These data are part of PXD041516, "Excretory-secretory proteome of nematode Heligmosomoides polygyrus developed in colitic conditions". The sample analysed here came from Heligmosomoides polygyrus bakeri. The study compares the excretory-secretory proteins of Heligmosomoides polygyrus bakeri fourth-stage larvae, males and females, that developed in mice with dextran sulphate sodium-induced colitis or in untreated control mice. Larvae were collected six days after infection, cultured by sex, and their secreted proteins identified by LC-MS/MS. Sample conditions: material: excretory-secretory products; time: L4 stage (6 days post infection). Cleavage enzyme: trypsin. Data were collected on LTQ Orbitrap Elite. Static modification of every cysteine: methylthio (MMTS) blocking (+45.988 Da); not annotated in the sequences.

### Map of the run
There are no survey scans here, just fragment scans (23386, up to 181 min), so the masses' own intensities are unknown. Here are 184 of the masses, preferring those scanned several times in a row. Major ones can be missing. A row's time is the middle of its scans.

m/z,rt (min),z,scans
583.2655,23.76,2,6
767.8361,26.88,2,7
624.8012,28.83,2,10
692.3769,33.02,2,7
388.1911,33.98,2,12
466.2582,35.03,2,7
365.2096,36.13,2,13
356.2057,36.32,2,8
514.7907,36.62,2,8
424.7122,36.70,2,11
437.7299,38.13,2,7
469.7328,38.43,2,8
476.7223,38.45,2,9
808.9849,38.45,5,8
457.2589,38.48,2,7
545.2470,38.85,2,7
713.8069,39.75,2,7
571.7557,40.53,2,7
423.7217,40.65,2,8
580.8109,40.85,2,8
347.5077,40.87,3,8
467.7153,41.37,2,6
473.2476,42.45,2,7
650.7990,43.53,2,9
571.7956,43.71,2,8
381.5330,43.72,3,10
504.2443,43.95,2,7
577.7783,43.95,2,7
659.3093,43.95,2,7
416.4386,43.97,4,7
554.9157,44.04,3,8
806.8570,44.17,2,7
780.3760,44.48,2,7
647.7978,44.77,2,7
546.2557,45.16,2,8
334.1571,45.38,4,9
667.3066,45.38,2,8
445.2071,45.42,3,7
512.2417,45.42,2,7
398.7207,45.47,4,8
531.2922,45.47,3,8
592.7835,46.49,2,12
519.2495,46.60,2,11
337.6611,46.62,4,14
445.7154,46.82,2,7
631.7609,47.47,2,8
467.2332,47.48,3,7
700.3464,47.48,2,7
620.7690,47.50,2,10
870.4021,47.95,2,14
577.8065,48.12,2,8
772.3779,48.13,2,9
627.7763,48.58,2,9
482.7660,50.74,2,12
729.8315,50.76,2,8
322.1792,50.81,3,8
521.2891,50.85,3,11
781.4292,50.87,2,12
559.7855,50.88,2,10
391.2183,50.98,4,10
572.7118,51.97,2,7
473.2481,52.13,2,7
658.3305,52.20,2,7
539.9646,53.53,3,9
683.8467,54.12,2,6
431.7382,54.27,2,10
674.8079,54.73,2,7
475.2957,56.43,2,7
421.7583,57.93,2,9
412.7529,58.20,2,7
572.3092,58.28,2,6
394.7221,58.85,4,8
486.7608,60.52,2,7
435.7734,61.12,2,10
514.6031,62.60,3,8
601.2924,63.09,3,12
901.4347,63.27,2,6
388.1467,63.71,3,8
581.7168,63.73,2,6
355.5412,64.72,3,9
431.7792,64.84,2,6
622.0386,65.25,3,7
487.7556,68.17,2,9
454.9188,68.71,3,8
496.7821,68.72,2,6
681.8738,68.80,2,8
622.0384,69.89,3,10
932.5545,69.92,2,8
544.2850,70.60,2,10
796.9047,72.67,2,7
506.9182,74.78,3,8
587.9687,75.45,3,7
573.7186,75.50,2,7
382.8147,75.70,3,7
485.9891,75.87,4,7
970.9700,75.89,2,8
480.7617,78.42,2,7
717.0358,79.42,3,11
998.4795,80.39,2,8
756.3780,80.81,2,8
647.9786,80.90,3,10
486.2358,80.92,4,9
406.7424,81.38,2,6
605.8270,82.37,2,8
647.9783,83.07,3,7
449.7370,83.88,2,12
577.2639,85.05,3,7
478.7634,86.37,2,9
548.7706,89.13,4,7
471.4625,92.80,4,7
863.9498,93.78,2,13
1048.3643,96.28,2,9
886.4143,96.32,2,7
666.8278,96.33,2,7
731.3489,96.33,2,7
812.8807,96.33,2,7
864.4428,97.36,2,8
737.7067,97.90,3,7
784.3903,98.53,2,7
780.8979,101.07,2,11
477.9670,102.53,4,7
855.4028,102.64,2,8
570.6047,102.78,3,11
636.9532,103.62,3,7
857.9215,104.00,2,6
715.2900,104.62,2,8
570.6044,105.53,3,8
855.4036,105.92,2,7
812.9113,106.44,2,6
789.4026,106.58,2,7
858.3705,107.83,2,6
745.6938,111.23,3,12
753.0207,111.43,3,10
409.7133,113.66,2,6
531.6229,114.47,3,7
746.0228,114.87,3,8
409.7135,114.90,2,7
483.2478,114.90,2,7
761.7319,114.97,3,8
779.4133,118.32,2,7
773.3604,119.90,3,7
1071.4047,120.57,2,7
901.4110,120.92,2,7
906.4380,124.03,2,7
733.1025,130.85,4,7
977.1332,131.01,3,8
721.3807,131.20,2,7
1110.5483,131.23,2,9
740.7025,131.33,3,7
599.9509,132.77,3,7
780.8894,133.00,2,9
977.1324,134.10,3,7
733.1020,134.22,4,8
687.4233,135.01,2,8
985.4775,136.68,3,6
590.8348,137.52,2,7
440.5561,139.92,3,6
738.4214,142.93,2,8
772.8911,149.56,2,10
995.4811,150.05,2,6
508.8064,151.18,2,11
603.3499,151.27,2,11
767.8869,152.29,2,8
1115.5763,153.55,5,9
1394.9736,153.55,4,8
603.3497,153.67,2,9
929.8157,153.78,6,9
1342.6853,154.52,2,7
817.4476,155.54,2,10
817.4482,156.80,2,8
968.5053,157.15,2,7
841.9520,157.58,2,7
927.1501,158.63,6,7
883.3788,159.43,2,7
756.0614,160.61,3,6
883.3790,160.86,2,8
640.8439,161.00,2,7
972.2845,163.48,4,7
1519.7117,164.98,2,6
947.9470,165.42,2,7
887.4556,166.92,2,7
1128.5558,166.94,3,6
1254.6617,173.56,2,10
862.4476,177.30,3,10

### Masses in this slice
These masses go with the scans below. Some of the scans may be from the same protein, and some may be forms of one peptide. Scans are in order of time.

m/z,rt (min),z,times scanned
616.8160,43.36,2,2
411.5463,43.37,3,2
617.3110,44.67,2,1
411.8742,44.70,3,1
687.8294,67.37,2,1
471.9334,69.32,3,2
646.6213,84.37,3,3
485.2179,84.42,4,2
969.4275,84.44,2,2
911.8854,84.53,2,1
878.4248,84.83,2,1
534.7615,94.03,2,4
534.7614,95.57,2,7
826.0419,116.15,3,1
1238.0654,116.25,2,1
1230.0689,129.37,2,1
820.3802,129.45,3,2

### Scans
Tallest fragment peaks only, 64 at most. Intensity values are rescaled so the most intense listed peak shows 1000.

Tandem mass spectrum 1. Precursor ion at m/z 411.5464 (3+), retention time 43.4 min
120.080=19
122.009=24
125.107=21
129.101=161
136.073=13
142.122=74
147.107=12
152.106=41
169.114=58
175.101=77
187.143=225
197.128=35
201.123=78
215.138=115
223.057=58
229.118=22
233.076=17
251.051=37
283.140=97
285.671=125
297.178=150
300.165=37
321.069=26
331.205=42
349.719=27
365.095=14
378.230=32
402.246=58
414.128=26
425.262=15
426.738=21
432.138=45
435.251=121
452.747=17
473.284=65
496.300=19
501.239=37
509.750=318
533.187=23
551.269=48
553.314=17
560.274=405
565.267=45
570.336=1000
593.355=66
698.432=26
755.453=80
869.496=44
Ions assigned:
* 331.21 = y3 +GVR
* 402.25 = y4 +A
* 473.28 = y5 +A
* 570.34 = y6 +P
* 285.67 = y6++
* 698.43 = y7 +K
* 349.72 = y7++
* 755.45 = y8 +G
* 378.23 = y8++
* 869.50 = y9 +N
* 435.25 = y9++
* 509.75 = y10++ +C
* 560.27 = y11++ +T
* 215.14 = b2 +LT
* 553.31 = y6-NH3
* 426.74 = y9-NH3++
* 501.24 = y10-NH3++
* 551.27 = y11-H2O++
* 197.13 = b2-H2O
* 187.14 = a2
* 223.06 = int(TC-CO)
* 251.05 = int(TC)
* 300.17 = int(NGK)
* 321.07 = int(CNG)
* 365.10 = int(TCN)
Best candidate: LTCNGKPAAGVR
Conf.: 99%
Next best: none in contention
From: Transthyretin-like family protein (HPBE_LOCUS10974, A0A183FSN3)

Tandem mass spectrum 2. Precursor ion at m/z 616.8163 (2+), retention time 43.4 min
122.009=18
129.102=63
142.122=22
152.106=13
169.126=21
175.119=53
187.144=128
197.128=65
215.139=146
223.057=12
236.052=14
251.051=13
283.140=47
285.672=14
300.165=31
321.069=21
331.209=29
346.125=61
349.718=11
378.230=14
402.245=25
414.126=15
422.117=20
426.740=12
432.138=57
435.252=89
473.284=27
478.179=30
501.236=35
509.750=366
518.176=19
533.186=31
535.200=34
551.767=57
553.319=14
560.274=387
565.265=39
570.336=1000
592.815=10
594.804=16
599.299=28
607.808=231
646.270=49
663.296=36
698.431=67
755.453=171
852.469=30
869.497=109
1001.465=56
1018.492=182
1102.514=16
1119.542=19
Same neutral mass as scan 1, in a different charge state and at about the same time. Recurring here: scan 1's y7, y7++, y8, y8++, y9, y9++, y10++ and y11++.
Ions assigned:
* 175.12 = y1 +R
* 331.21 = y3 +GV
* 402.25 = y4 +A
* 473.28 = y5 +A
* 570.34 = y6 +P
* 285.67 = y6++
* 698.43 = y7 +K
* 349.72 = y7++
* 755.45 = y8 +G
* 378.23 = y8++
* 869.50 = y9 +N
* 435.25 = y9++
* 1018.49 = y10 +C
* 509.75 = y10++
* 1119.54 = y11 +T
* 560.27 = y11++
* 215.14 = b2 +LT
* 478.18 = b4 +CN
* 535.20 = b5 +G
* 663.30 = b6 +K
* 852.47 = y9-NH3
* 426.74 = y9-NH3++
* 1001.47 = y10-NH3
* 501.24 = y10-NH3++
* 1102.51 = y11-NH3
* 197.13 = b2-H2O
* 346.13 = b3-H2O
* 518.18 = b5-NH3
* 646.27 = b6-NH3
* 187.14 = a2
* 607.81 = p-H2O++
* 223.06 = int(TC-CO)
* 251.05 = int(TC)
* 300.17 = int(NGK)
* 321.07 = int(CNG)
* 422.12 = int(TCNG)
Best candidate: LTCNGKPAAGVR
Conf.: 99%
Next best: none in contention
From: Transthyretin-like family protein (HPBE_LOCUS10974, A0A183FSN3)

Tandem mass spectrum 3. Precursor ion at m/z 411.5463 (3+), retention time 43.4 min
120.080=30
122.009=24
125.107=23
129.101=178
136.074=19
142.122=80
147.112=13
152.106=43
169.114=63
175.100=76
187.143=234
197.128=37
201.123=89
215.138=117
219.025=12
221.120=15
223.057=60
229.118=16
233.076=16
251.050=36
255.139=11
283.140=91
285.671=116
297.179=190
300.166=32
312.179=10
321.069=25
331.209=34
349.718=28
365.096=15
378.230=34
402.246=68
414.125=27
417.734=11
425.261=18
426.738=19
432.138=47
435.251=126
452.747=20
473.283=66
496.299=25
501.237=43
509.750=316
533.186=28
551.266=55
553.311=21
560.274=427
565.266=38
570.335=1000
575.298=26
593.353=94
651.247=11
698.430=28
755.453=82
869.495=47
Same precursor as scan 1 and at about the same time. Shared peaks include that scan's y7, y7++, y8, y8++, y9, y9++, y10++ and y11++.
Ions assigned:
* 331.21 = y3 +GVR
* 402.25 = y4 +A
* 473.28 = y5 +A
* 570.34 = y6 +P
* 285.67 = y6++
* 698.43 = y7 +K
* 349.72 = y7++
* 755.45 = y8 +G
* 378.23 = y8++
* 869.50 = y9 +N
* 435.25 = y9++
* 509.75 = y10++ +C
* 560.27 = y11++ +T
* 215.14 = b2 +LT
* 553.31 = y6-NH3
* 426.74 = y9-NH3++
* 501.24 = y10-NH3++
* 551.27 = y11-H2O++
* 197.13 = b2-H2O
* 187.14 = a2
* 223.06 = int(TC-CO)
* 251.05 = int(TC)
* 300.17 = int(NGK)
* 321.07 = int(CNG)
* 365.10 = int(TCN)
Best candidate: LTCNGKPAAGVR
Conf.: 99%
Next best: none in contention
From: Transthyretin-like family protein (HPBE_LOCUS10974, A0A183FSN3)

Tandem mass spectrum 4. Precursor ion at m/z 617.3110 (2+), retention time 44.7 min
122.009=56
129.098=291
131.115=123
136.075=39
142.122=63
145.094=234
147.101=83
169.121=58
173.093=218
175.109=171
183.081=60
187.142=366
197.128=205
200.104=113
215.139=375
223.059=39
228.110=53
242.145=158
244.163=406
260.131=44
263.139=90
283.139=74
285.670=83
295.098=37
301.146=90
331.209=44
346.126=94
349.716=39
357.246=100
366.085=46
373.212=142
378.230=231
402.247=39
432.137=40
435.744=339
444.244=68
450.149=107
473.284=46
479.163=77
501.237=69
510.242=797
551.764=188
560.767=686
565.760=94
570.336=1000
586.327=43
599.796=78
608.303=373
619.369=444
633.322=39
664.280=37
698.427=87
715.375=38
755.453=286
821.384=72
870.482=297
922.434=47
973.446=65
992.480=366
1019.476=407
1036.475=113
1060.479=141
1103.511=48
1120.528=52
Against scan 2, this peptide measures about 0.99 Da heavier. The peaks in common include that scan's y4, y5, y6, y6++, y7, y7++, y8 and y8++. Shifted by that mass, divided by the ion's charge: scan 2's b4 to 479.16, b6 to 664.28, y9 to 870.48, y9++ to 435.74, y10 to 1019.48.
Ions assigned:
* 331.21 = y3 +GVR
* 402.25 = y4 +A
* 473.28 = y5 +A
* 570.34 = y6 +P
* 285.67 = y6++
* 698.43 = y7 +K
* 349.72 = y7++
* 755.45 = y8 +G
* 378.23 = y8++
* 870.48 = y9 +N[+0.9840]
* 435.74 = y9++
* 1019.48 = y10 +C
* 510.24 = y10++
* 1120.53 = y11 +T
* 560.77 = y11++
* 215.14 = b2 +LT
* 479.16 = b4 +CN[+0.9840]
* 664.28 = b6 +GK
* 551.76 = y11-H2O++
* 197.13 = b2-H2O
* 346.13 = b3-H2O
* 187.14 = a2
* 608.30 = p-H2O++
* 200.10 = int(AAG)
* 450.15 = int(CN[+0.9840]GK)
Best candidate: LTCN[+0.9840]GKPAAGVR
Conf.: 90%
Next best: none in contention
From: Transthyretin-like family protein (HPBE_LOCUS10974, A0A183FSN3)

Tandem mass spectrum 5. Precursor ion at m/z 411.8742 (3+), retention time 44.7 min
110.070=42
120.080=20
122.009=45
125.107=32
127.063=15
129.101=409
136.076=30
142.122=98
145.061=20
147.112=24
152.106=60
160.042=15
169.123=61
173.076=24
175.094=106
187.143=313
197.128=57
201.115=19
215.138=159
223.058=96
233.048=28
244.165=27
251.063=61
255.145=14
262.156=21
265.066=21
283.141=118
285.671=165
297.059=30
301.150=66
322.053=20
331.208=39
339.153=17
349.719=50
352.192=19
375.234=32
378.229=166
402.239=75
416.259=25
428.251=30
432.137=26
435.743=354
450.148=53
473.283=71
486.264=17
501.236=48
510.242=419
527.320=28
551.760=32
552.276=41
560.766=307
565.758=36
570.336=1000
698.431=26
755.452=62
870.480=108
Same neutral mass as scan 4, at another charge and at about the same time. Recurring here: that scan's y7, y7++, y8, y8++, y9, y9++, y10++ and y11++.
Ions assigned:
* 331.21 = y3 +GVR
* 473.28 = y5 +AA
* 570.34 = y6 +P
* 285.67 = y6++
* 698.43 = y7 +K
* 349.72 = y7++
* 755.45 = y8 +G
* 378.23 = y8++
* 870.48 = y9 +N[+0.9840]
* 435.74 = y9++
* 510.24 = y10++ +C
* 560.77 = y11++ +T
* 215.14 = b2 +LT
* 551.76 = y11-H2O++
* 197.13 = b2-H2O
* 187.14 = a2
* 301.15 = int(N[+0.9840]GK)
* 322.05 = int(CN[+0.9840]G)
* 450.15 = int(CN[+0.9840]GK)
Best candidate: LTCN[+0.9840]GKPAAGVR
Conf.: 99%
Next best: none in contention
From: Transthyretin-like family protein (HPBE_LOCUS10974, A0A183FSN3)

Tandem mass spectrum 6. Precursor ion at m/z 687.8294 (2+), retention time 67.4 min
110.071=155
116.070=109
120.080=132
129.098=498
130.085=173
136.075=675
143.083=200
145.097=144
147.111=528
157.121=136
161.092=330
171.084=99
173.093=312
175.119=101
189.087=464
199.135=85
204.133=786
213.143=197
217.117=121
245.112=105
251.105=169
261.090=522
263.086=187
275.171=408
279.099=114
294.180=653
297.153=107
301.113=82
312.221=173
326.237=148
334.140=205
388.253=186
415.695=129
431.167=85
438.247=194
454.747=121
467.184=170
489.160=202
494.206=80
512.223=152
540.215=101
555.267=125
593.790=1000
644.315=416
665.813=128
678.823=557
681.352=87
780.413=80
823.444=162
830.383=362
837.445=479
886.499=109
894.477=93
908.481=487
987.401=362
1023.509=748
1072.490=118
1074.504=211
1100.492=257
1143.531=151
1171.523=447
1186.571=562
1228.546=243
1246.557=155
Ions assigned:
* 147.11 = y1 +K
* 204.13 = y2 +G
* 275.17 = y3 +A
* 388.25 = y4 +L
* 837.45 = y8
* 908.48 = y9 +A
* 454.75 = y9++
* 1023.51 = y10 +D
* 1186.57 = y11 +Y
* 593.79 = y11++
* 644.32 = y12++ +T
* 189.09 = b2 +ST
* 987.40 = b9
* 1100.49 = b10 +L
* 1171.52 = b11 +A
* 1228.55 = b12 +G
* 130.09 = y1-NH3
* 334.14 = b3-H2O
* 161.09 = a2
* 1072.49 = a10
* 1143.53 = a11
* 678.82 = p-H2O++
* 251.11 = int(YD-CO)
* 279.10 = int(YD)
* 136.08 = imm(Y)
Best candidate: STYDAGQLELAGK and a sodium ion in place of a proton (+21.982 Da), position not fixed by the fragments
Conf.: 90%
Next best: none in contention
From: Transthyretin-like family protein (HPBE_LOCUS10974, A0A183FSN3)

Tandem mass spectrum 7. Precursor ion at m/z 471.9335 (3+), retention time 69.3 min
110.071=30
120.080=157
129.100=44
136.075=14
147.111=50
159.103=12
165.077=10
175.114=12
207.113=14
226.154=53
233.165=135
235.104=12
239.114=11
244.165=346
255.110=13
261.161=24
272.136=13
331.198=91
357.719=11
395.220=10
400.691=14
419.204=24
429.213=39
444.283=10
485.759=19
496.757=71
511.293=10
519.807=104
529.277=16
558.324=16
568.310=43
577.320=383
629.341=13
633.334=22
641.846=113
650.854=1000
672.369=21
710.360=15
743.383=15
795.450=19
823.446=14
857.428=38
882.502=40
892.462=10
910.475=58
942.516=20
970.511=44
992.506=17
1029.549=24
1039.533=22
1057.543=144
Ions assigned:
* 147.11 = y1 +K
* 244.17 = y2 +P
* 331.20 = y3 +S
* 444.28 = y4 +L
* 558.32 = y5 +N
* 672.37 = y6 +N
* 882.50 = y8 +PI
* 519.81 = y9++ +R
* 577.32 = y10++ +D
* 650.85 = y11++ +F
* 261.16 = b2 +IF
* 629.34 = b5 +DRP
* 970.51 = b8 +INN
* 485.76 = b8++
* 226.15 = y2-H2O
* 511.29 = y9-NH3++
* 568.31 = y10-H2O++
* 641.85 = y11-H2O++
* 233.17 = a2
* 942.52 = a8
* 272.14 = int(DR)
* 419.20 = int(FDR)
* 120.08 = imm(F)
Best candidate: IFDRPINNLSPK
Conf.: 99%
Next best: none in contention
From: Uncharacterized protein (HPBE_LOCUS2083, A0A183F7E1)

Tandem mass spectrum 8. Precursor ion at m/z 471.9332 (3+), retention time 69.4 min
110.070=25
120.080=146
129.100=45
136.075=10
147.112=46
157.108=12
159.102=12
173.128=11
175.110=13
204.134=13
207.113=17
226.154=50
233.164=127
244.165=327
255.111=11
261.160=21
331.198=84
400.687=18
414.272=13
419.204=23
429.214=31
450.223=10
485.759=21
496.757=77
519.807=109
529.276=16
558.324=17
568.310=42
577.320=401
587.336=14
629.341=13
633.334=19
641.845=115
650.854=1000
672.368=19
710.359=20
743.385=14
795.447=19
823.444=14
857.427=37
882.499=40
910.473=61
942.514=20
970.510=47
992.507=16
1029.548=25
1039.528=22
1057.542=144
The same precursor as scan 7 and at about the same time. Shared peaks include that scan's y2, y3, y5, y6, y8, y9++, y10++ and y11++.
Ions assigned:
* 147.11 = y1 +K
* 244.17 = y2 +P
* 331.20 = y3 +S
* 558.32 = y5 +NL
* 672.37 = y6 +N
* 882.50 = y8 +PI
* 519.81 = y9++ +R
* 577.32 = y10++ +D
* 650.85 = y11++ +F
* 261.16 = b2 +IF
* 629.34 = b5 +DRP
* 970.51 = b8 +INN
* 485.76 = b8++
* 226.15 = y2-H2O
* 568.31 = y10-H2O++
* 641.85 = y11-H2O++
* 233.16 = a2
* 942.51 = a8
* 419.20 = int(FDR)
* 120.08 = imm(F)
Best candidate: IFDRPINNLSPK
Conf.: 99%
Next best: none in contention
From: Uncharacterized protein (HPBE_LOCUS2083, A0A183F7E1)

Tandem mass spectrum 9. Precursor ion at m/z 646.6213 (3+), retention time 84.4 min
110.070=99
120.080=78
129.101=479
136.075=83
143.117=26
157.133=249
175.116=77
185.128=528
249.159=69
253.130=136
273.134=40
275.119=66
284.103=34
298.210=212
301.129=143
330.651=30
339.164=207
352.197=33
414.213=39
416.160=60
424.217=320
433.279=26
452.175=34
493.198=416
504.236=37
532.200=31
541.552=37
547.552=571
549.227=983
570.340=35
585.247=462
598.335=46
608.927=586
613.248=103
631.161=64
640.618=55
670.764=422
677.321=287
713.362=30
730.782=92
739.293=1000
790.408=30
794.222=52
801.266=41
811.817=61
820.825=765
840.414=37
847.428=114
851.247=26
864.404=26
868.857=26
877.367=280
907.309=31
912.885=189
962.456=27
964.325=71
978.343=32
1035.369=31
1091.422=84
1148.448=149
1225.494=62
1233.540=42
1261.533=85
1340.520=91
Ions assigned:
* 175.12 = y1 +R
* 452.18 = y3 +CQ
* 549.23 = y4 +P
* 275.12 = y4++
* 677.32 = y5 +K
* 339.16 = y5++
* 790.41 = y6 +I
* 847.43 = y7 +G
* 424.22 = y7++
* 962.46 = y8 +D
* 1225.49 = y10 +CN
* 613.25 = y10++
* 1340.52 = y11 +D
* 670.76 = y11++
* 739.29 = y12++ +H
* 820.83 = y13++ +Y
* 547.55 = y13+++
* 877.37 = y14++ +I
* 585.25 = y14+++
* 912.89 = y15++ +A
* 608.93 = y15+++
* 185.13 = b2 +IA
* 298.21 = b3 +I
* 598.34 = b5 +YH
* 713.36 = b6 +D
* 1091.42 = b9 +CND
* 1148.45 = b10 +G
* 1261.53 = b11 +I
* 532.20 = y4-NH3
* 330.65 = y5-NH3++
* 730.78 = y12-NH3++
* 811.82 = y13-H2O++
* 868.86 = y14-NH3++
* 157.13 = a2
* 570.34 = a5
* 1233.54 = a11
* 640.62 = p-H2O+++
* 273.13 = int(YH-CO)
* 301.13 = int(YH)
* 414.21 = int(IYH)
* 416.16 = int(YHD)
* 110.07 = imm(H)
* 136.08 = imm(Y)
Best candidate: IAIYHDCNDGIKPCQR
Conf.: 99%
Next best: none in contention
From: Transthyretin-like family protein (HPBE_LOCUS10974, A0A183FSN3)

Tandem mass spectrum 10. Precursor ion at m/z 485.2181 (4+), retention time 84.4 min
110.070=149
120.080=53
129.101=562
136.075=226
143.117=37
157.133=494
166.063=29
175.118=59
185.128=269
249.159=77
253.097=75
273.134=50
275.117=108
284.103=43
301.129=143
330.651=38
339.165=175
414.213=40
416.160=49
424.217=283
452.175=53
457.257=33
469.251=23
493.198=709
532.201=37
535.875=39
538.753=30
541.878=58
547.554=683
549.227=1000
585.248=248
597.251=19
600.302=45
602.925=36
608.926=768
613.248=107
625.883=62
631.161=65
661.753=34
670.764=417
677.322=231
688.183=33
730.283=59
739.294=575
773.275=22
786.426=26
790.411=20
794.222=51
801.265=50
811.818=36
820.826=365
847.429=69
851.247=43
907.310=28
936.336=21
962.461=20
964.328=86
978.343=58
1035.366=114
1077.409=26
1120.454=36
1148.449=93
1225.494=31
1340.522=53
Same neutral mass as scan 9, in a different charge state and at about the same time. The peaks in common include scan 9's y10++, y11, y11++, y12++, y13++, y13+++, y14+++ and y15+++.
Ions assigned:
* 175.12 = y1 +R
* 452.18 = y3 +CQ
* 549.23 = y4 +P
* 275.12 = y4++
* 677.32 = y5 +K
* 339.17 = y5++
* 790.41 = y6 +I
* 847.43 = y7 +G
* 424.22 = y7++
* 962.46 = y8 +D
* 538.75 = y9++ +N
* 1225.49 = y10 +C
* 613.25 = y10++
* 1340.52 = y11 +D
* 670.76 = y11++
* 739.29 = y12++ +H
* 493.20 = y12+++
* 820.83 = y13++ +Y
* 547.55 = y13+++
* 585.25 = y14+++ +I
* 608.93 = y15+++ +A
* 185.13 = b2 +IA
* 1148.45 = b10
* 532.20 = y4-NH3
* 330.65 = y5-NH3++
* 661.75 = y11-H2O++
* 730.28 = y12-H2O++
* 811.82 = y13-H2O++
* 157.13 = a2
* 1120.45 = a10
* 273.13 = int(YH-CO)
* 301.13 = int(YH)
* 414.21 = int(IYH)
* 416.16 = int(YHD)
* 110.07 = imm(H)
* 136.08 = imm(Y)
Best candidate: IAIYHDCNDGIKPCQR
Conf.: 99%
Next best: none in contention
From: Transthyretin-like family protein (HPBE_LOCUS10974, A0A183FSN3)

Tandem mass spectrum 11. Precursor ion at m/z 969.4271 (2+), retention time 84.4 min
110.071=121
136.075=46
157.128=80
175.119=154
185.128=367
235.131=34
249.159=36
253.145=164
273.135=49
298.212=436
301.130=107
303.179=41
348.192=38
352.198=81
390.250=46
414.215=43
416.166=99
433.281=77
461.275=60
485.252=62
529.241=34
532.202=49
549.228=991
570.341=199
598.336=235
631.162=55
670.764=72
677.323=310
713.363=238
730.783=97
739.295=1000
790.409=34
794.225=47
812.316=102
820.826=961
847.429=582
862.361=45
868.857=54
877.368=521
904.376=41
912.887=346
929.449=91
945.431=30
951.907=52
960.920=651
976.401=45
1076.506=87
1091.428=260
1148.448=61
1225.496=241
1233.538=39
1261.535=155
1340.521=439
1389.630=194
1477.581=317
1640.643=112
Same neutral mass as scan 9, in a different charge state and at about the same time. The peaks in common include scan 9's y7, y10, y11, y11++, y12++, y13++, y14++ and y15++.
Ions assigned:
* 175.12 = y1 +R
* 303.18 = y2 +Q
* 549.23 = y4 +PC
* 677.32 = y5 +K
* 790.41 = y6 +I
* 847.43 = y7 +G
* 1076.51 = y9 +ND
* 1225.50 = y10 +C
* 1340.52 = y11 +D
* 670.76 = y11++
* 1477.58 = y12 +H
* 739.30 = y12++
* 1640.64 = y13 +Y
* 820.83 = y13++
* 877.37 = y14++ +I
* 912.89 = y15++ +A
* 185.13 = b2 +IA
* 298.21 = b3 +I
* 461.28 = b4 +Y
* 598.34 = b5 +H
* 713.36 = b6 +D
* 862.36 = b7 +C
* 976.40 = b8 +N
* 1091.43 = b9 +D
* 1148.45 = b10 +G
* 1261.54 = b11 +I
* 1389.63 = b12 +K
* 532.20 = y4-NH3
* 945.43 = y8-NH3
* 730.78 = y12-NH3++
* 812.32 = y13-NH3++
* 868.86 = y14-NH3++
* 904.38 = y15-NH3++
* 433.28 = a4
* 570.34 = a5
* 1233.54 = a11
* 960.92 = p-NH3++
* 273.14 = int(YH-CO)
* 301.13 = int(YH)
* 348.19 = int(AIY)
* 414.22 = int(IYH)
* 485.25 = int(AIYH)
* 529.24 = int(IYHD)
* 110.07 = imm(H)
* 136.08 = imm(Y)
Best candidate: IAIYHDCNDGIKPCQR
Conf.: 99%
Next best: none in contention
From: Transthyretin-like family protein (HPBE_LOCUS10974, A0A183FSN3)

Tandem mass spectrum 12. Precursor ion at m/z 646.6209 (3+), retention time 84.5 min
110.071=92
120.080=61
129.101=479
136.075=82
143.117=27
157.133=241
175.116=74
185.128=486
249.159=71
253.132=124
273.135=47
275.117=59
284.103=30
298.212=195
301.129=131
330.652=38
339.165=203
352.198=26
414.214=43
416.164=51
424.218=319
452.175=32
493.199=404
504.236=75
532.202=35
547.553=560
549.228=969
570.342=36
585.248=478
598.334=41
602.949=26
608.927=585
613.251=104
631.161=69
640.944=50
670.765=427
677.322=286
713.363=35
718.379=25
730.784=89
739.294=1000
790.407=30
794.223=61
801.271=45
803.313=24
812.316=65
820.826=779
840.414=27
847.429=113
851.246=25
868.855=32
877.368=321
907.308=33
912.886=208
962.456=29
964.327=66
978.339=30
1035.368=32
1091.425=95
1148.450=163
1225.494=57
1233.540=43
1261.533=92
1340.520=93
The same precursor as scan 9 and at about the same time. Shared peaks include that scan's y11++, y12++, y13++, y13+++, y14++, y14+++, y15++ and y15+++.
Ions assigned:
* 175.12 = y1 +R
* 452.18 = y3 +CQ
* 549.23 = y4 +P
* 275.12 = y4++
* 677.32 = y5 +K
* 339.17 = y5++
* 790.41 = y6 +I
* 847.43 = y7 +G
* 424.22 = y7++
* 962.46 = y8 +D
* 1225.49 = y10 +CN
* 613.25 = y10++
* 1340.52 = y11 +D
* 670.77 = y11++
* 739.29 = y12++ +H
* 820.83 = y13++ +Y
* 547.55 = y13+++
* 877.37 = y14++ +I
* 585.25 = y14+++
* 912.89 = y15++ +A
* 608.93 = y15+++
* 185.13 = b2 +IA
* 298.21 = b3 +I
* 598.33 = b5 +YH
* 713.36 = b6 +D
* 1091.43 = b9 +CND
* 1148.45 = b10 +G
* 1261.53 = b11 +I
* 532.20 = y4-NH3
* 330.65 = y5-NH3++
* 730.78 = y12-NH3++
* 812.32 = y13-NH3++
* 868.86 = y14-NH3++
* 157.13 = a2
* 570.34 = a5
* 1233.54 = a11
* 640.94 = p-NH3+++
* 273.14 = int(YH-CO)
* 301.13 = int(YH)
* 414.21 = int(IYH)
* 110.07 = imm(H)
* 136.08 = imm(Y)
Best candidate: IAIYHDCNDGIKPCQR
Conf.: 99%
Next best: none in contention
From: Transthyretin-like family protein (HPBE_LOCUS10974, A0A183FSN3)

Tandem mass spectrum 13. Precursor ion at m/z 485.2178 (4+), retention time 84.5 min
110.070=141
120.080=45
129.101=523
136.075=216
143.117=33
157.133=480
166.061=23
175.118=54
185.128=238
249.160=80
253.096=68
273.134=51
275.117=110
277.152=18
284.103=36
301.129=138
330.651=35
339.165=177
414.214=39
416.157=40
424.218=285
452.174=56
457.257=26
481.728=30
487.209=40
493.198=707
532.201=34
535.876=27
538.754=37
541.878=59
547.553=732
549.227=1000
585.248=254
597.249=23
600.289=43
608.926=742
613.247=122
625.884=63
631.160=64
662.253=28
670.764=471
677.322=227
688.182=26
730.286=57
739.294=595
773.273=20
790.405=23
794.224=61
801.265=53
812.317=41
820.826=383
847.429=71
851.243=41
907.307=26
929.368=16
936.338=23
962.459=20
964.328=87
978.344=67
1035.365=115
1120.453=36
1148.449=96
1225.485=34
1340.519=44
Same neutral mass as scan 9, at another charge and at about the same time. The peaks in common include scan 9's y10++, y11, y11++, y12++, y13++, y13+++, y14+++ and y15+++.
Ions assigned:
* 175.12 = y1 +R
* 452.17 = y3 +CQ
* 549.23 = y4 +P
* 275.12 = y4++
* 677.32 = y5 +K
* 339.17 = y5++
* 790.41 = y6 +I
* 847.43 = y7 +G
* 424.22 = y7++
* 962.46 = y8 +D
* 481.73 = y8++
* 538.75 = y9++ +N
* 1225.49 = y10 +C
* 613.25 = y10++
* 1340.52 = y11 +D
* 670.76 = y11++
* 739.29 = y12++ +H
* 493.20 = y12+++
* 820.83 = y13++ +Y
* 547.55 = y13+++
* 585.25 = y14+++ +I
* 608.93 = y15+++ +A
* 185.13 = b2 +IA
* 1148.45 = b10
* 532.20 = y4-NH3
* 330.65 = y5-NH3++
* 662.25 = y11-NH3++
* 730.29 = y12-H2O++
* 812.32 = y13-NH3++
* 157.13 = a2
* 1120.45 = a10
* 249.16 = int(IY-CO)
* 273.13 = int(YH-CO)
* 277.15 = int(IY)
* 301.13 = int(YH)
* 414.21 = int(IYH)
* 416.16 = int(YHD)
* 110.07 = imm(H)
* 136.08 = imm(Y)
Best candidate: IAIYHDCNDGIKPCQR
Conf.: 99%
Next best: none in contention
From: Transthyretin-like family protein (HPBE_LOCUS10974, A0A183FSN3)

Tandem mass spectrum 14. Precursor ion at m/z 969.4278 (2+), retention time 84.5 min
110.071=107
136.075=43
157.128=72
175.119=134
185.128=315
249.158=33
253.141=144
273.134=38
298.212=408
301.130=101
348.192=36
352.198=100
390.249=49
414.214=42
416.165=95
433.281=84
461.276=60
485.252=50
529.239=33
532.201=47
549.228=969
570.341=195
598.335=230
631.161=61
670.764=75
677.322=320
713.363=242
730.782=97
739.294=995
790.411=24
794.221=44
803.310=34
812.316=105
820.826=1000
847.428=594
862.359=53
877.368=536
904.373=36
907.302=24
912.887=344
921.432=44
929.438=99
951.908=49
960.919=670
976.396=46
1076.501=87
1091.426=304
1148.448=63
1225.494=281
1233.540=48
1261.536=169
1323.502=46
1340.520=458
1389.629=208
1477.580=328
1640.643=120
The same neutral mass as scan 12, at another charge and at about the same time. The peaks in common include scan 12's y7, y10, y11, y11++, y12++, y13++, y14++ and y15++.
Ions assigned:
* 175.12 = y1 +R
* 549.23 = y4 +PCQ
* 677.32 = y5 +K
* 790.41 = y6 +I
* 847.43 = y7 +G
* 1076.50 = y9 +ND
* 1225.49 = y10 +C
* 1340.52 = y11 +D
* 670.76 = y11++
* 1477.58 = y12 +H
* 739.29 = y12++
* 1640.64 = y13 +Y
* 820.83 = y13++
* 877.37 = y14++ +I
* 912.89 = y15++ +A
* 185.13 = b2 +IA
* 298.21 = b3 +I
* 461.28 = b4 +Y
* 598.34 = b5 +H
* 713.36 = b6 +D
* 862.36 = b7 +C
* 976.40 = b8 +N
* 1091.43 = b9 +D
* 1148.45 = b10 +G
* 1261.54 = b11 +I
* 1389.63 = b12 +K
* 532.20 = y4-NH3
* 1323.50 = y11-NH3
* 730.78 = y12-NH3++
* 812.32 = y13-NH3++
* 904.37 = y15-NH3++
* 433.28 = a4
* 570.34 = a5
* 1233.54 = a11
* 960.92 = p-NH3++
* 273.13 = int(YH-CO)
* 301.13 = int(YH)
* 348.19 = int(AIY)
* 414.21 = int(IYH)
* 485.25 = int(AIYH)
* 529.24 = int(IYHD)
* 110.07 = imm(H)
* 136.08 = imm(Y)
Best candidate: IAIYHDCNDGIKPCQR
Conf.: 99%
Next best: none in contention
From: Transthyretin-like family protein (HPBE_LOCUS10974, A0A183FSN3)

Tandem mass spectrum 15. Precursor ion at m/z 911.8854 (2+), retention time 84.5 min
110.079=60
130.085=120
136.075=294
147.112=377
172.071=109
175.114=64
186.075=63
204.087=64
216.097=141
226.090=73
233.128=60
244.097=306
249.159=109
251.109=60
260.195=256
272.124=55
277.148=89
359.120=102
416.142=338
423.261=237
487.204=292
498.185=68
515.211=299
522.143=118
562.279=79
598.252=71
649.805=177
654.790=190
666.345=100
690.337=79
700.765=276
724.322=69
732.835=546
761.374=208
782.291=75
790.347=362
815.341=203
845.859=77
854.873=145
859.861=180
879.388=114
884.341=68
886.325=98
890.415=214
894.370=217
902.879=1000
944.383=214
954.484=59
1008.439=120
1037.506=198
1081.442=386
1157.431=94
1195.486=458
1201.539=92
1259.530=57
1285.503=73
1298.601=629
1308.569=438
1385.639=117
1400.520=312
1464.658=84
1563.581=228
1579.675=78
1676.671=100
Ions assigned:
* 147.11 = y1 +K
* 260.20 = y2 +I
* 423.26 = y3 +Y
* 666.35 = y6 +GAD
* 815.34 = y7 +C
* 944.38 = y8 +E
* 1081.44 = y9 +H
* 1195.49 = y10 +N
* 598.25 = y10++
* 1308.57 = y11 +L
* 654.79 = y11++
* 1464.66 = y13 +GV
* 732.84 = y13++
* 1579.68 = y14 +D
* 790.35 = y14++
* 854.87 = y15++ +E
* 359.12 = b3 +NED
* 416.14 = b4 +G
* 515.21 = b5 +V
* 879.39 = b8 +LNH
* 1008.44 = b9 +E
* 1157.43 = b10 +C
* 1285.50 = b12 +GA
* 1400.52 = b13 +D
* 700.77 = b13++
* 1563.58 = b14 +Y
* 782.29 = b14++
* 1676.67 = b15 +I
* 130.09 = y1-NH3
* 845.86 = y15-H2O++
* 498.19 = b5-NH3
* 724.32 = b7-H2O
* 216.10 = a2
* 902.88 = p-H2O++
* 272.12 = int(DGV)
* 136.08 = imm(Y)
Best candidate: NEDGVLNHECGADYIK
Conf.: 90%
Next best: none in contention
From: phosphoacetylglucosamine mutase (HPBE_LOCUS16290, A0A3P8BFC7)

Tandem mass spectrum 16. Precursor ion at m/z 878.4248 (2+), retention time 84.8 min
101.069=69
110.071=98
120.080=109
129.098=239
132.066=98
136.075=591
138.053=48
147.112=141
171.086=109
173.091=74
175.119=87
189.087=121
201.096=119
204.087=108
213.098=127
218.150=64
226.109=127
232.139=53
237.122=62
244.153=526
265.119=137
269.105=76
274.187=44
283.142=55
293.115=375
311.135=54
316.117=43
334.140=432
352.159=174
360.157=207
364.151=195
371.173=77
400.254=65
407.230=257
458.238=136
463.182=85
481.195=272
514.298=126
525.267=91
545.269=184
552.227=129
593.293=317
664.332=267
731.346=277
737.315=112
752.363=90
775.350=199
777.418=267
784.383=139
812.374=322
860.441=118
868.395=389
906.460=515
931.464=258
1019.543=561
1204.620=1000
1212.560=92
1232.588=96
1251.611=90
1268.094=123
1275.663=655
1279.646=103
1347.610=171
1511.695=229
Ions assigned:
* 147.11 = y1 +K
* 407.23 = y3 +YP
* 593.29 = y5 +GE
* 664.33 = y6 +A
* 777.42 = y7 +L
* 906.46 = y8 +E
* 1019.54 = y9 +L
* 1204.62 = y11 +GQ
* 1275.66 = y12 +A
* 784.38 = y14++ +YE
* 189.09 = b2 +ST
* 481.20 = b4 +YE
* 552.23 = b5 +A
* 737.32 = b7 +GQ
* 334.14 = b3-H2O
* 463.18 = b4-H2O
* 237.12 = int(TY-CO)
* 265.12 = int(TY)
* 293.12 = int(YE)
* 364.15 = int(YEA)
* 136.08 = imm(Y)
Best candidate: STYEAGQLELAGEYPK
Conf.: 99%
Next best: none in contention
From: a variant or close relative of Transthyretin-like family protein (HPBE_LOCUS10974, A0A183FSN3)

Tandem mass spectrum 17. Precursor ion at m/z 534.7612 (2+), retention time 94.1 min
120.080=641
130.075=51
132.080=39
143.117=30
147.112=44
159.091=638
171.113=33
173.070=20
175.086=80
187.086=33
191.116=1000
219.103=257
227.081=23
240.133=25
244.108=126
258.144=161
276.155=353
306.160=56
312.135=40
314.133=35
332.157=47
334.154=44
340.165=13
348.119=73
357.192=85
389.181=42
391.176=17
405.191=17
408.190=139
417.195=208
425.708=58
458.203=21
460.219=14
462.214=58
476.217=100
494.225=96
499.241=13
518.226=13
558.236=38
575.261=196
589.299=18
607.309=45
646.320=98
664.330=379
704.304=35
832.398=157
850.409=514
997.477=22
Ions assigned:
* 147.11 = y1 +K
* 276.16 = y2 +E
* 405.19 = b3 +M[+15.9949]RT
* 664.33 = b5 +MK
* 258.14 = y2-H2O
* 518.23 = b4-H2O
* 646.32 = b5-H2O
Best candidate: M[+15.9949]RTMKEEK
Conf.: 25%
Next best: MRTM[+15.9949]KEEK (confidence 5%)
From: Uncharacterized protein (HPBE_LOCUS7635, A0A183FKG5), if the peptide is right

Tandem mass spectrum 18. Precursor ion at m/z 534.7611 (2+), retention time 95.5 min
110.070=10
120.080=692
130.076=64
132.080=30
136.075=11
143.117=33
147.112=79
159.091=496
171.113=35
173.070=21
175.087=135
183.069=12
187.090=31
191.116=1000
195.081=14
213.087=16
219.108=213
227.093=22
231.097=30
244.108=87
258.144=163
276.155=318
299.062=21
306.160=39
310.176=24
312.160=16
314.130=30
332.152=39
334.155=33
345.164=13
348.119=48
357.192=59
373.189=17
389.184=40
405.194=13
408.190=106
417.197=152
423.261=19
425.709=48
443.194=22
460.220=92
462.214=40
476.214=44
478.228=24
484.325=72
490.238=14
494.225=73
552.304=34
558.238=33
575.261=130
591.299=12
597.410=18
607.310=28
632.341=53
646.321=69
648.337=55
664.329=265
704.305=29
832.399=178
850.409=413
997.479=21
Ions assigned:
* 147.11 = y1 +K
* 276.16 = y2 +E
* 405.19 = b3 +M[+15.9949]RT
* 664.33 = b5 +MK
* 258.14 = y2-H2O
* 646.32 = b5-H2O
Best candidate: M[+15.9949]RTMKEEK
Conf.: 20%
Next best: MRTM[+15.9949]KEEK (confidence 10%)
From: Uncharacterized protein (HPBE_LOCUS7635, A0A183FKG5), if the peptide is right

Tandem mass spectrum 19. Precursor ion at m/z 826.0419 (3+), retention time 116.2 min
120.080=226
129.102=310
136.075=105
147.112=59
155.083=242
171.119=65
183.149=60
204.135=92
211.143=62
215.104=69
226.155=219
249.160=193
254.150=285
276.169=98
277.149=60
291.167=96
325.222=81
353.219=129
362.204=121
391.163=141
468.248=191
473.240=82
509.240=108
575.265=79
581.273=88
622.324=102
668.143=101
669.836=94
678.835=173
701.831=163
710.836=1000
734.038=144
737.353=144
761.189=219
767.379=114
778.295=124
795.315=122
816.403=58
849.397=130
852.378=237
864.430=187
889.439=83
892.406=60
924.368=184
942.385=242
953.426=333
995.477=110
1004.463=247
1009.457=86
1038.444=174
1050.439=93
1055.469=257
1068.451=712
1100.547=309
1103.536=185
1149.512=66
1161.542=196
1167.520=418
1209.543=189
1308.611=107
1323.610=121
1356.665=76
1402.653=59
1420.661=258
Ions assigned:
* 147.11 = y1 +K
* 204.14 = y2 +G
* 291.17 = y3 +S
* 362.20 = y4 +A
* 509.24 = y5 +M[+15.9949]
* 622.32 = y6 +L
* 737.35 = y7 +D
* 852.38 = y8 +D
* 953.43 = y9 +T
* 1068.45 = y10 +D
* 1167.52 = y11 +V
* 1323.61 = y13 +GV
* 1420.66 = y14 +P
* 710.84 = y14++
* 767.38 = y15++ +L
* 795.32 = b7
* 942.39 = b8 +F
* 1055.47 = b9 +L
* 1209.54 = b11 +PG
* 1308.61 = b12 +V
* 129.10 = y1-H2O
* 1050.44 = y10-H2O
* 1149.51 = y11-H2O
* 1356.67 = y14-CH4SO
* 1402.65 = y14-H2O
* 678.84 = y14-CH4SO++
* 701.83 = y14-H2O++
* 778.30 = b7-NH3
* 924.37 = b8-H2O
* 1038.44 = b9-NH3
* 249.16 = a2
* 155.08 = int(PG)
* 183.15 = int(LP-CO)
* 211.14 = int(LP)
* 215.10 = int(VD)
* 254.15 = int(PGV)
* 353.22 = int(PGVV)
* 468.25 = int(PGVVD)
* 120.08 = imm(F)
* 136.08 = imm(Y)
Best candidate: LYDSDNSFLPGVVDTDDLM[+15.9949]ASGK with an M+1 precursor
Conf.: 90%
Next best: none in contention
From: Transthyretin-like family protein (HPBE_LOCUS10974, A0A183FSN3)

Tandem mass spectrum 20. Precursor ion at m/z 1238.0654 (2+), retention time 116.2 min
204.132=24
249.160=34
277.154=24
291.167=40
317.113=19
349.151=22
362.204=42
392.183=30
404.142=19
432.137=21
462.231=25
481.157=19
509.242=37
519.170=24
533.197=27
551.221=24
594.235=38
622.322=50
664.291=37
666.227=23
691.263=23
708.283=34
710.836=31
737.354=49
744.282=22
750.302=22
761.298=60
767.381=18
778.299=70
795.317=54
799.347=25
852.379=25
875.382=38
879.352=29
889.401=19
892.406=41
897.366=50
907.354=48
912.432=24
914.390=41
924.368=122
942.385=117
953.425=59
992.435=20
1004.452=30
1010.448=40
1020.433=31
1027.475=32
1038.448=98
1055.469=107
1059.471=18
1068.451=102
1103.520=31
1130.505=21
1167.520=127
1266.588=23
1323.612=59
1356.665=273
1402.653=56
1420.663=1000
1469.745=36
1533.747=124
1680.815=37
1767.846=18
Ions assigned:
* 204.13 = y2 +GK
* 291.17 = y3 +S
* 362.20 = y4 +A
* 509.24 = y5 +M[+15.9949]
* 622.32 = y6 +L
* 737.35 = y7 +D
* 852.38 = y8 +D
* 953.43 = y9 +T
* 1068.45 = y10 +D
* 1167.52 = y11 +V
* 1266.59 = y12 +V
* 1323.61 = y13 +G
* 1420.66 = y14 +P
* 710.84 = y14++
* 1533.75 = y15 +L
* 767.38 = y15++
* 1680.82 = y16 +F
* 1767.85 = y17 +S
* 277.15 = b2 +LY
* 392.18 = b3 +D
* 594.24 = b5 +SD
* 708.28 = b6 +N
* 795.32 = b7 +S
* 942.39 = b8 +F
* 1055.47 = b9 +L
* 1004.45 = y10-CH4SO
* 1103.52 = y11-CH4SO
* 1356.67 = y14-CH4SO
* 1402.65 = y14-H2O
* 1469.75 = y15-CH4SO
* 691.26 = b6-NH3
* 924.37 = b8-H2O
* 1038.45 = b9-NH3
* 249.16 = a2
* 914.39 = a8
* 1027.48 = a9
* 349.15 = int(NSF)
* 404.14 = int(SDNS)
* 432.14 = int(DSDN)
* 481.16 = int(YDSD)
Best candidate: LYDSDNSFLPGVVDTDDLM[+15.9949]ASGK
Conf.: 99%
Next best: none in contention
From: Transthyretin-like family protein (HPBE_LOCUS10974, A0A183FSN3)

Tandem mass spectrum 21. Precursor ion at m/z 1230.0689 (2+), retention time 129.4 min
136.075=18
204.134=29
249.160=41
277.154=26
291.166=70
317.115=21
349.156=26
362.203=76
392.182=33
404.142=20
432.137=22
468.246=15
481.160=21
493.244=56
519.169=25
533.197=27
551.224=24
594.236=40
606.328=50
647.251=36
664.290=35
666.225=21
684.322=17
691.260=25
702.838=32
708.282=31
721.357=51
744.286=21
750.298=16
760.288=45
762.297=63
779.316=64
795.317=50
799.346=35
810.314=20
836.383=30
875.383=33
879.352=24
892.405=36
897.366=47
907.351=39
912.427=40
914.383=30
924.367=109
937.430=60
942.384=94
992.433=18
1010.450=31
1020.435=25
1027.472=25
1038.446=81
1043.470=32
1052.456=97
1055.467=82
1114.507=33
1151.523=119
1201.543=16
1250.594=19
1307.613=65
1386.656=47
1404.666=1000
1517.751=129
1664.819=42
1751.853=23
Against scan 20, this peptide measures about 15.99 Da lighter. Recurring here: that scan's b5, b6, b7, b8, b9, y2, y3 and y4. Shifted by that mass: that scan's y5 to 493.24, y6 to 606.33, y7 to 721.36, y8 to 836.38, y9 to 937.43.
Ions assigned:
* 204.13 = y2 +GK
* 291.17 = y3 +S
* 362.20 = y4 +A
* 493.24 = y5 +M
* 606.33 = y6 +L
* 721.36 = y7 +D
* 836.38 = y8 +D
* 937.43 = y9 +T
* 1052.46 = y10 +D
* 1151.52 = y11 +V
* 1250.59 = y12 +V
* 1307.61 = y13 +G
* 1404.67 = y14 +P
* 702.84 = y14++
* 1517.75 = y15 +L
* 1664.82 = y16 +F
* 1751.85 = y17 +S
* 277.15 = b2 +LY
* 392.18 = b3 +D
* 594.24 = b5 +SD
* 708.28 = b6 +N
* 795.32 = b7 +S
* 942.38 = b8 +F
* 1055.47 = b9 +L
* 1386.66 = y14-H2O
* 691.26 = b6-NH3
* 924.37 = b8-H2O
* 1038.45 = b9-NH3
* 249.16 = a2
* 914.38 = a8
* 1027.47 = a9
* 404.14 = int(SDNS)
* 432.14 = int(DSDN)
* 468.25 = int(PGVVD)
* 481.16 = int(YDSD)
* 136.08 = imm(Y)
Best candidate: LYDSDNSFLPGVVDTDDLMASGK
Conf.: 99%
Next best: none in contention
From: Transthyretin-like family protein (HPBE_LOCUS10974, A0A183FSN3)

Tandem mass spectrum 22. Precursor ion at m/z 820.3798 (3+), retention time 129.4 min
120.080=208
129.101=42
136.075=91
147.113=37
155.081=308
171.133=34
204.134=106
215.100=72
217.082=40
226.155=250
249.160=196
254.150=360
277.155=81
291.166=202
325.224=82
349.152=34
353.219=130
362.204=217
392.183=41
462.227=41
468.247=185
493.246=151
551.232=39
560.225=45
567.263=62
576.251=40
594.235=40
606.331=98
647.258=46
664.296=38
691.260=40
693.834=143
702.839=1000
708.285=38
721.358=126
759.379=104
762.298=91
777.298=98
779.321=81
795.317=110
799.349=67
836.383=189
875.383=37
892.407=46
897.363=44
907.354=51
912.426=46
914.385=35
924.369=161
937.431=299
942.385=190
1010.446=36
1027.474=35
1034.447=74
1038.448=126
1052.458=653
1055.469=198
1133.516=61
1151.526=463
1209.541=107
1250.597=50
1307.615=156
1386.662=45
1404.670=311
Same neutral mass as scan 21, in a different charge state and at about the same time. The peaks in common include scan 21's y8, y9, y10, y11, y12, y13, y14 and y14++.
Ions assigned:
* 147.11 = y1 +K
* 204.13 = y2 +G
* 291.17 = y3 +S
* 362.20 = y4 +A
* 493.25 = y5 +M
* 606.33 = y6 +L
* 721.36 = y7 +D
* 836.38 = y8 +D
* 937.43 = y9 +T
* 1052.46 = y10 +D
* 1151.53 = y11 +V
* 1250.60 = y12 +V
* 1307.62 = y13 +G
* 1404.67 = y14 +P
* 702.84 = y14++
* 759.38 = y15++ +L
* 277.16 = b2 +LY
* 392.18 = b3 +D
* 708.29 = b6 +SDN
* 795.32 = b7 +S
* 942.39 = b8 +F
* 1055.47 = b9 +L
* 1209.54 = b11 +PG
* 129.10 = y1-H2O
* 1034.45 = y10-H2O
* 1133.52 = y11-H2O
* 567.26 = y11-H2O++
* 1386.66 = y14-H2O
* 693.83 = y14-H2O++
* 691.26 = b6-NH3
* 924.37 = b8-H2O
* 1038.45 = b9-NH3
* 249.16 = a2
* 914.39 = a8
* 1027.47 = a9
* 155.08 = int(PG)
* 217.08 = int(DT)
* 254.15 = int(PGV)
* 349.15 = int(NSF)
* 353.22 = int(PGVV)
* 468.25 = int(PGVVD)
* 120.08 = imm(F)
* 136.08 = imm(Y)
Best candidate: LYDSDNSFLPGVVDTDDLMASGK
Conf.: 99%
Next best: none in contention
From: Transthyretin-like family protein (HPBE_LOCUS10974, A0A183FSN3)

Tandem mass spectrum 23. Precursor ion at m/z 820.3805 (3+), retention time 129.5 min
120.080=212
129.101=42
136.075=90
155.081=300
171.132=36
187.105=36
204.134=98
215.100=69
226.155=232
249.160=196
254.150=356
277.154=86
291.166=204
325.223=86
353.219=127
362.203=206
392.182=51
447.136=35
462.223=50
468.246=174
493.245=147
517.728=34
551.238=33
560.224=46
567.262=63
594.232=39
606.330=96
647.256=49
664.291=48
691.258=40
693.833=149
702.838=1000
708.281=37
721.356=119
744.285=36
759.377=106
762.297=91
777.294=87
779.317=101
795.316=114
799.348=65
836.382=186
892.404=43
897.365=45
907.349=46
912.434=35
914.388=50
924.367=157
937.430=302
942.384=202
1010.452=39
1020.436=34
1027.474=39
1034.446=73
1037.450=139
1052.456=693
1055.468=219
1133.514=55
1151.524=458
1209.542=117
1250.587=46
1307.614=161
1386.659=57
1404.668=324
Same precursor as scan 22 and at about the same time. Shared peaks include that scan's y9, y10, y11, y12, y13, y14, y14++ and y15++.
Ions assigned:
* 204.13 = y2 +GK
* 291.17 = y3 +S
* 362.20 = y4 +A
* 493.25 = y5 +M
* 606.33 = y6 +L
* 721.36 = y7 +D
* 836.38 = y8 +D
* 937.43 = y9 +T
* 1052.46 = y10 +D
* 1151.52 = y11 +V
* 1250.59 = y12 +V
* 1307.61 = y13 +G
* 1404.67 = y14 +P
* 702.84 = y14++
* 759.38 = y15++ +L
* 277.15 = b2 +LY
* 392.18 = b3 +D
* 708.28 = b6 +SDN
* 795.32 = b7 +S
* 942.38 = b8 +F
* 1055.47 = b9 +L
* 1209.54 = b11 +PG
* 129.10 = y1-H2O
* 187.11 = y2-NH3
* 1034.45 = y10-H2O
* 517.73 = y10-H2O++
* 1133.51 = y11-H2O
* 567.26 = y11-H2O++
* 1386.66 = y14-H2O
* 693.83 = y14-H2O++
* 691.26 = b6-NH3
* 924.37 = b8-H2O
* 1037.45 = b9-H2O
* 249.16 = a2
* 914.39 = a8
* 1027.47 = a9
* 155.08 = int(PG)
* 254.15 = int(PGV)
* 353.22 = int(PGVV)
* 447.14 = int(DTDD)
* 468.25 = int(PGVVD)
* 120.08 = imm(F)
* 136.08 = imm(Y)
Best candidate: LYDSDNSFLPGVVDTDDLMASGK
Conf.: 99%
Next best: none in contention
From: Transthyretin-like family protein (HPBE_LOCUS10974, A0A183FSN3)

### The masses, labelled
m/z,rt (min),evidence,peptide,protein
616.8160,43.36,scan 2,LTCNGKPAAGVR,Transthyretin-like family protein (A0A183FSN3)
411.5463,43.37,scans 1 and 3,LTCNGKPAAGVR,Transthyretin-like family protein (A0A183FSN3)
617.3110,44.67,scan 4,LTCN[+0.9840]GKPAAGVR,Transthyretin-like family protein (A0A183FSN3)
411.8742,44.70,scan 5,LTCN[+0.9840]GKPAAGVR,Transthyretin-like family protein (A0A183FSN3)
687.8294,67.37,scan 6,STYDAGQLELAGK with a sodium ion in place of a proton (+21.982 Da) (unlocalised),Transthyretin-like family protein (A0A183FSN3)
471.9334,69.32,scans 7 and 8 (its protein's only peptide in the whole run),IFDRPINNLSPK,Uncharacterized protein (A0A183F7E1) (rests on one peptide)
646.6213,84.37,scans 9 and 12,IAIYHDCNDGIKPCQR,Transthyretin-like family protein (A0A183FSN3)
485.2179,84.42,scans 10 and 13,IAIYHDCNDGIKPCQR,Transthyretin-like family protein (A0A183FSN3)
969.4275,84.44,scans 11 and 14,IAIYHDCNDGIKPCQR,Transthyretin-like family protein (A0A183FSN3)
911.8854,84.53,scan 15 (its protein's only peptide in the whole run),NEDGVLNHECGADYIK,phosphoacetylglucosamine mutase (A0A3P8BFC7) (rests on one peptide)
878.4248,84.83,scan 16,STYEAGQLELAGEYPK,a variant or close relative of Transthyretin-like family protein (A0A183FSN3)
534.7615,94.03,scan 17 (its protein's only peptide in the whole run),M[+15.9949]RTMKEEK (only a guess),"Uncharacterized protein (A0A183FKG5), if the peptide is right (rests on one peptide)"
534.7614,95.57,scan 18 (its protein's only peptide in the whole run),M[+15.9949]RTMKEEK (only a guess),"Uncharacterized protein (A0A183FKG5), if the peptide is right (rests on one peptide)"
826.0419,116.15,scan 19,LYDSDNSFLPGVVDTDDLM[+15.9949]ASGK with an M+1 precursor,Transthyretin-like family protein (A0A183FSN3)
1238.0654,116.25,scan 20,LYDSDNSFLPGVVDTDDLM[+15.9949]ASGK,Transthyretin-like family protein (A0A183FSN3)
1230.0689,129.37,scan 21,LYDSDNSFLPGVVDTDDLMASGK,Transthyretin-like family protein (A0A183FSN3)
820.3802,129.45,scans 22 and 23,LYDSDNSFLPGVVDTDDLMASGK,Transthyretin-like family protein (A0A183FSN3)

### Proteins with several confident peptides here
- Scans 1, 2, 3, 4, 5, 6, 9, 10, 11, 12, 13, 14, 16, 19, 20, 21, 22 and 23: 5 peptides of Transthyretin-like family protein (HPBE_LOCUS10974, A0A183FSN3) or of its close relatives.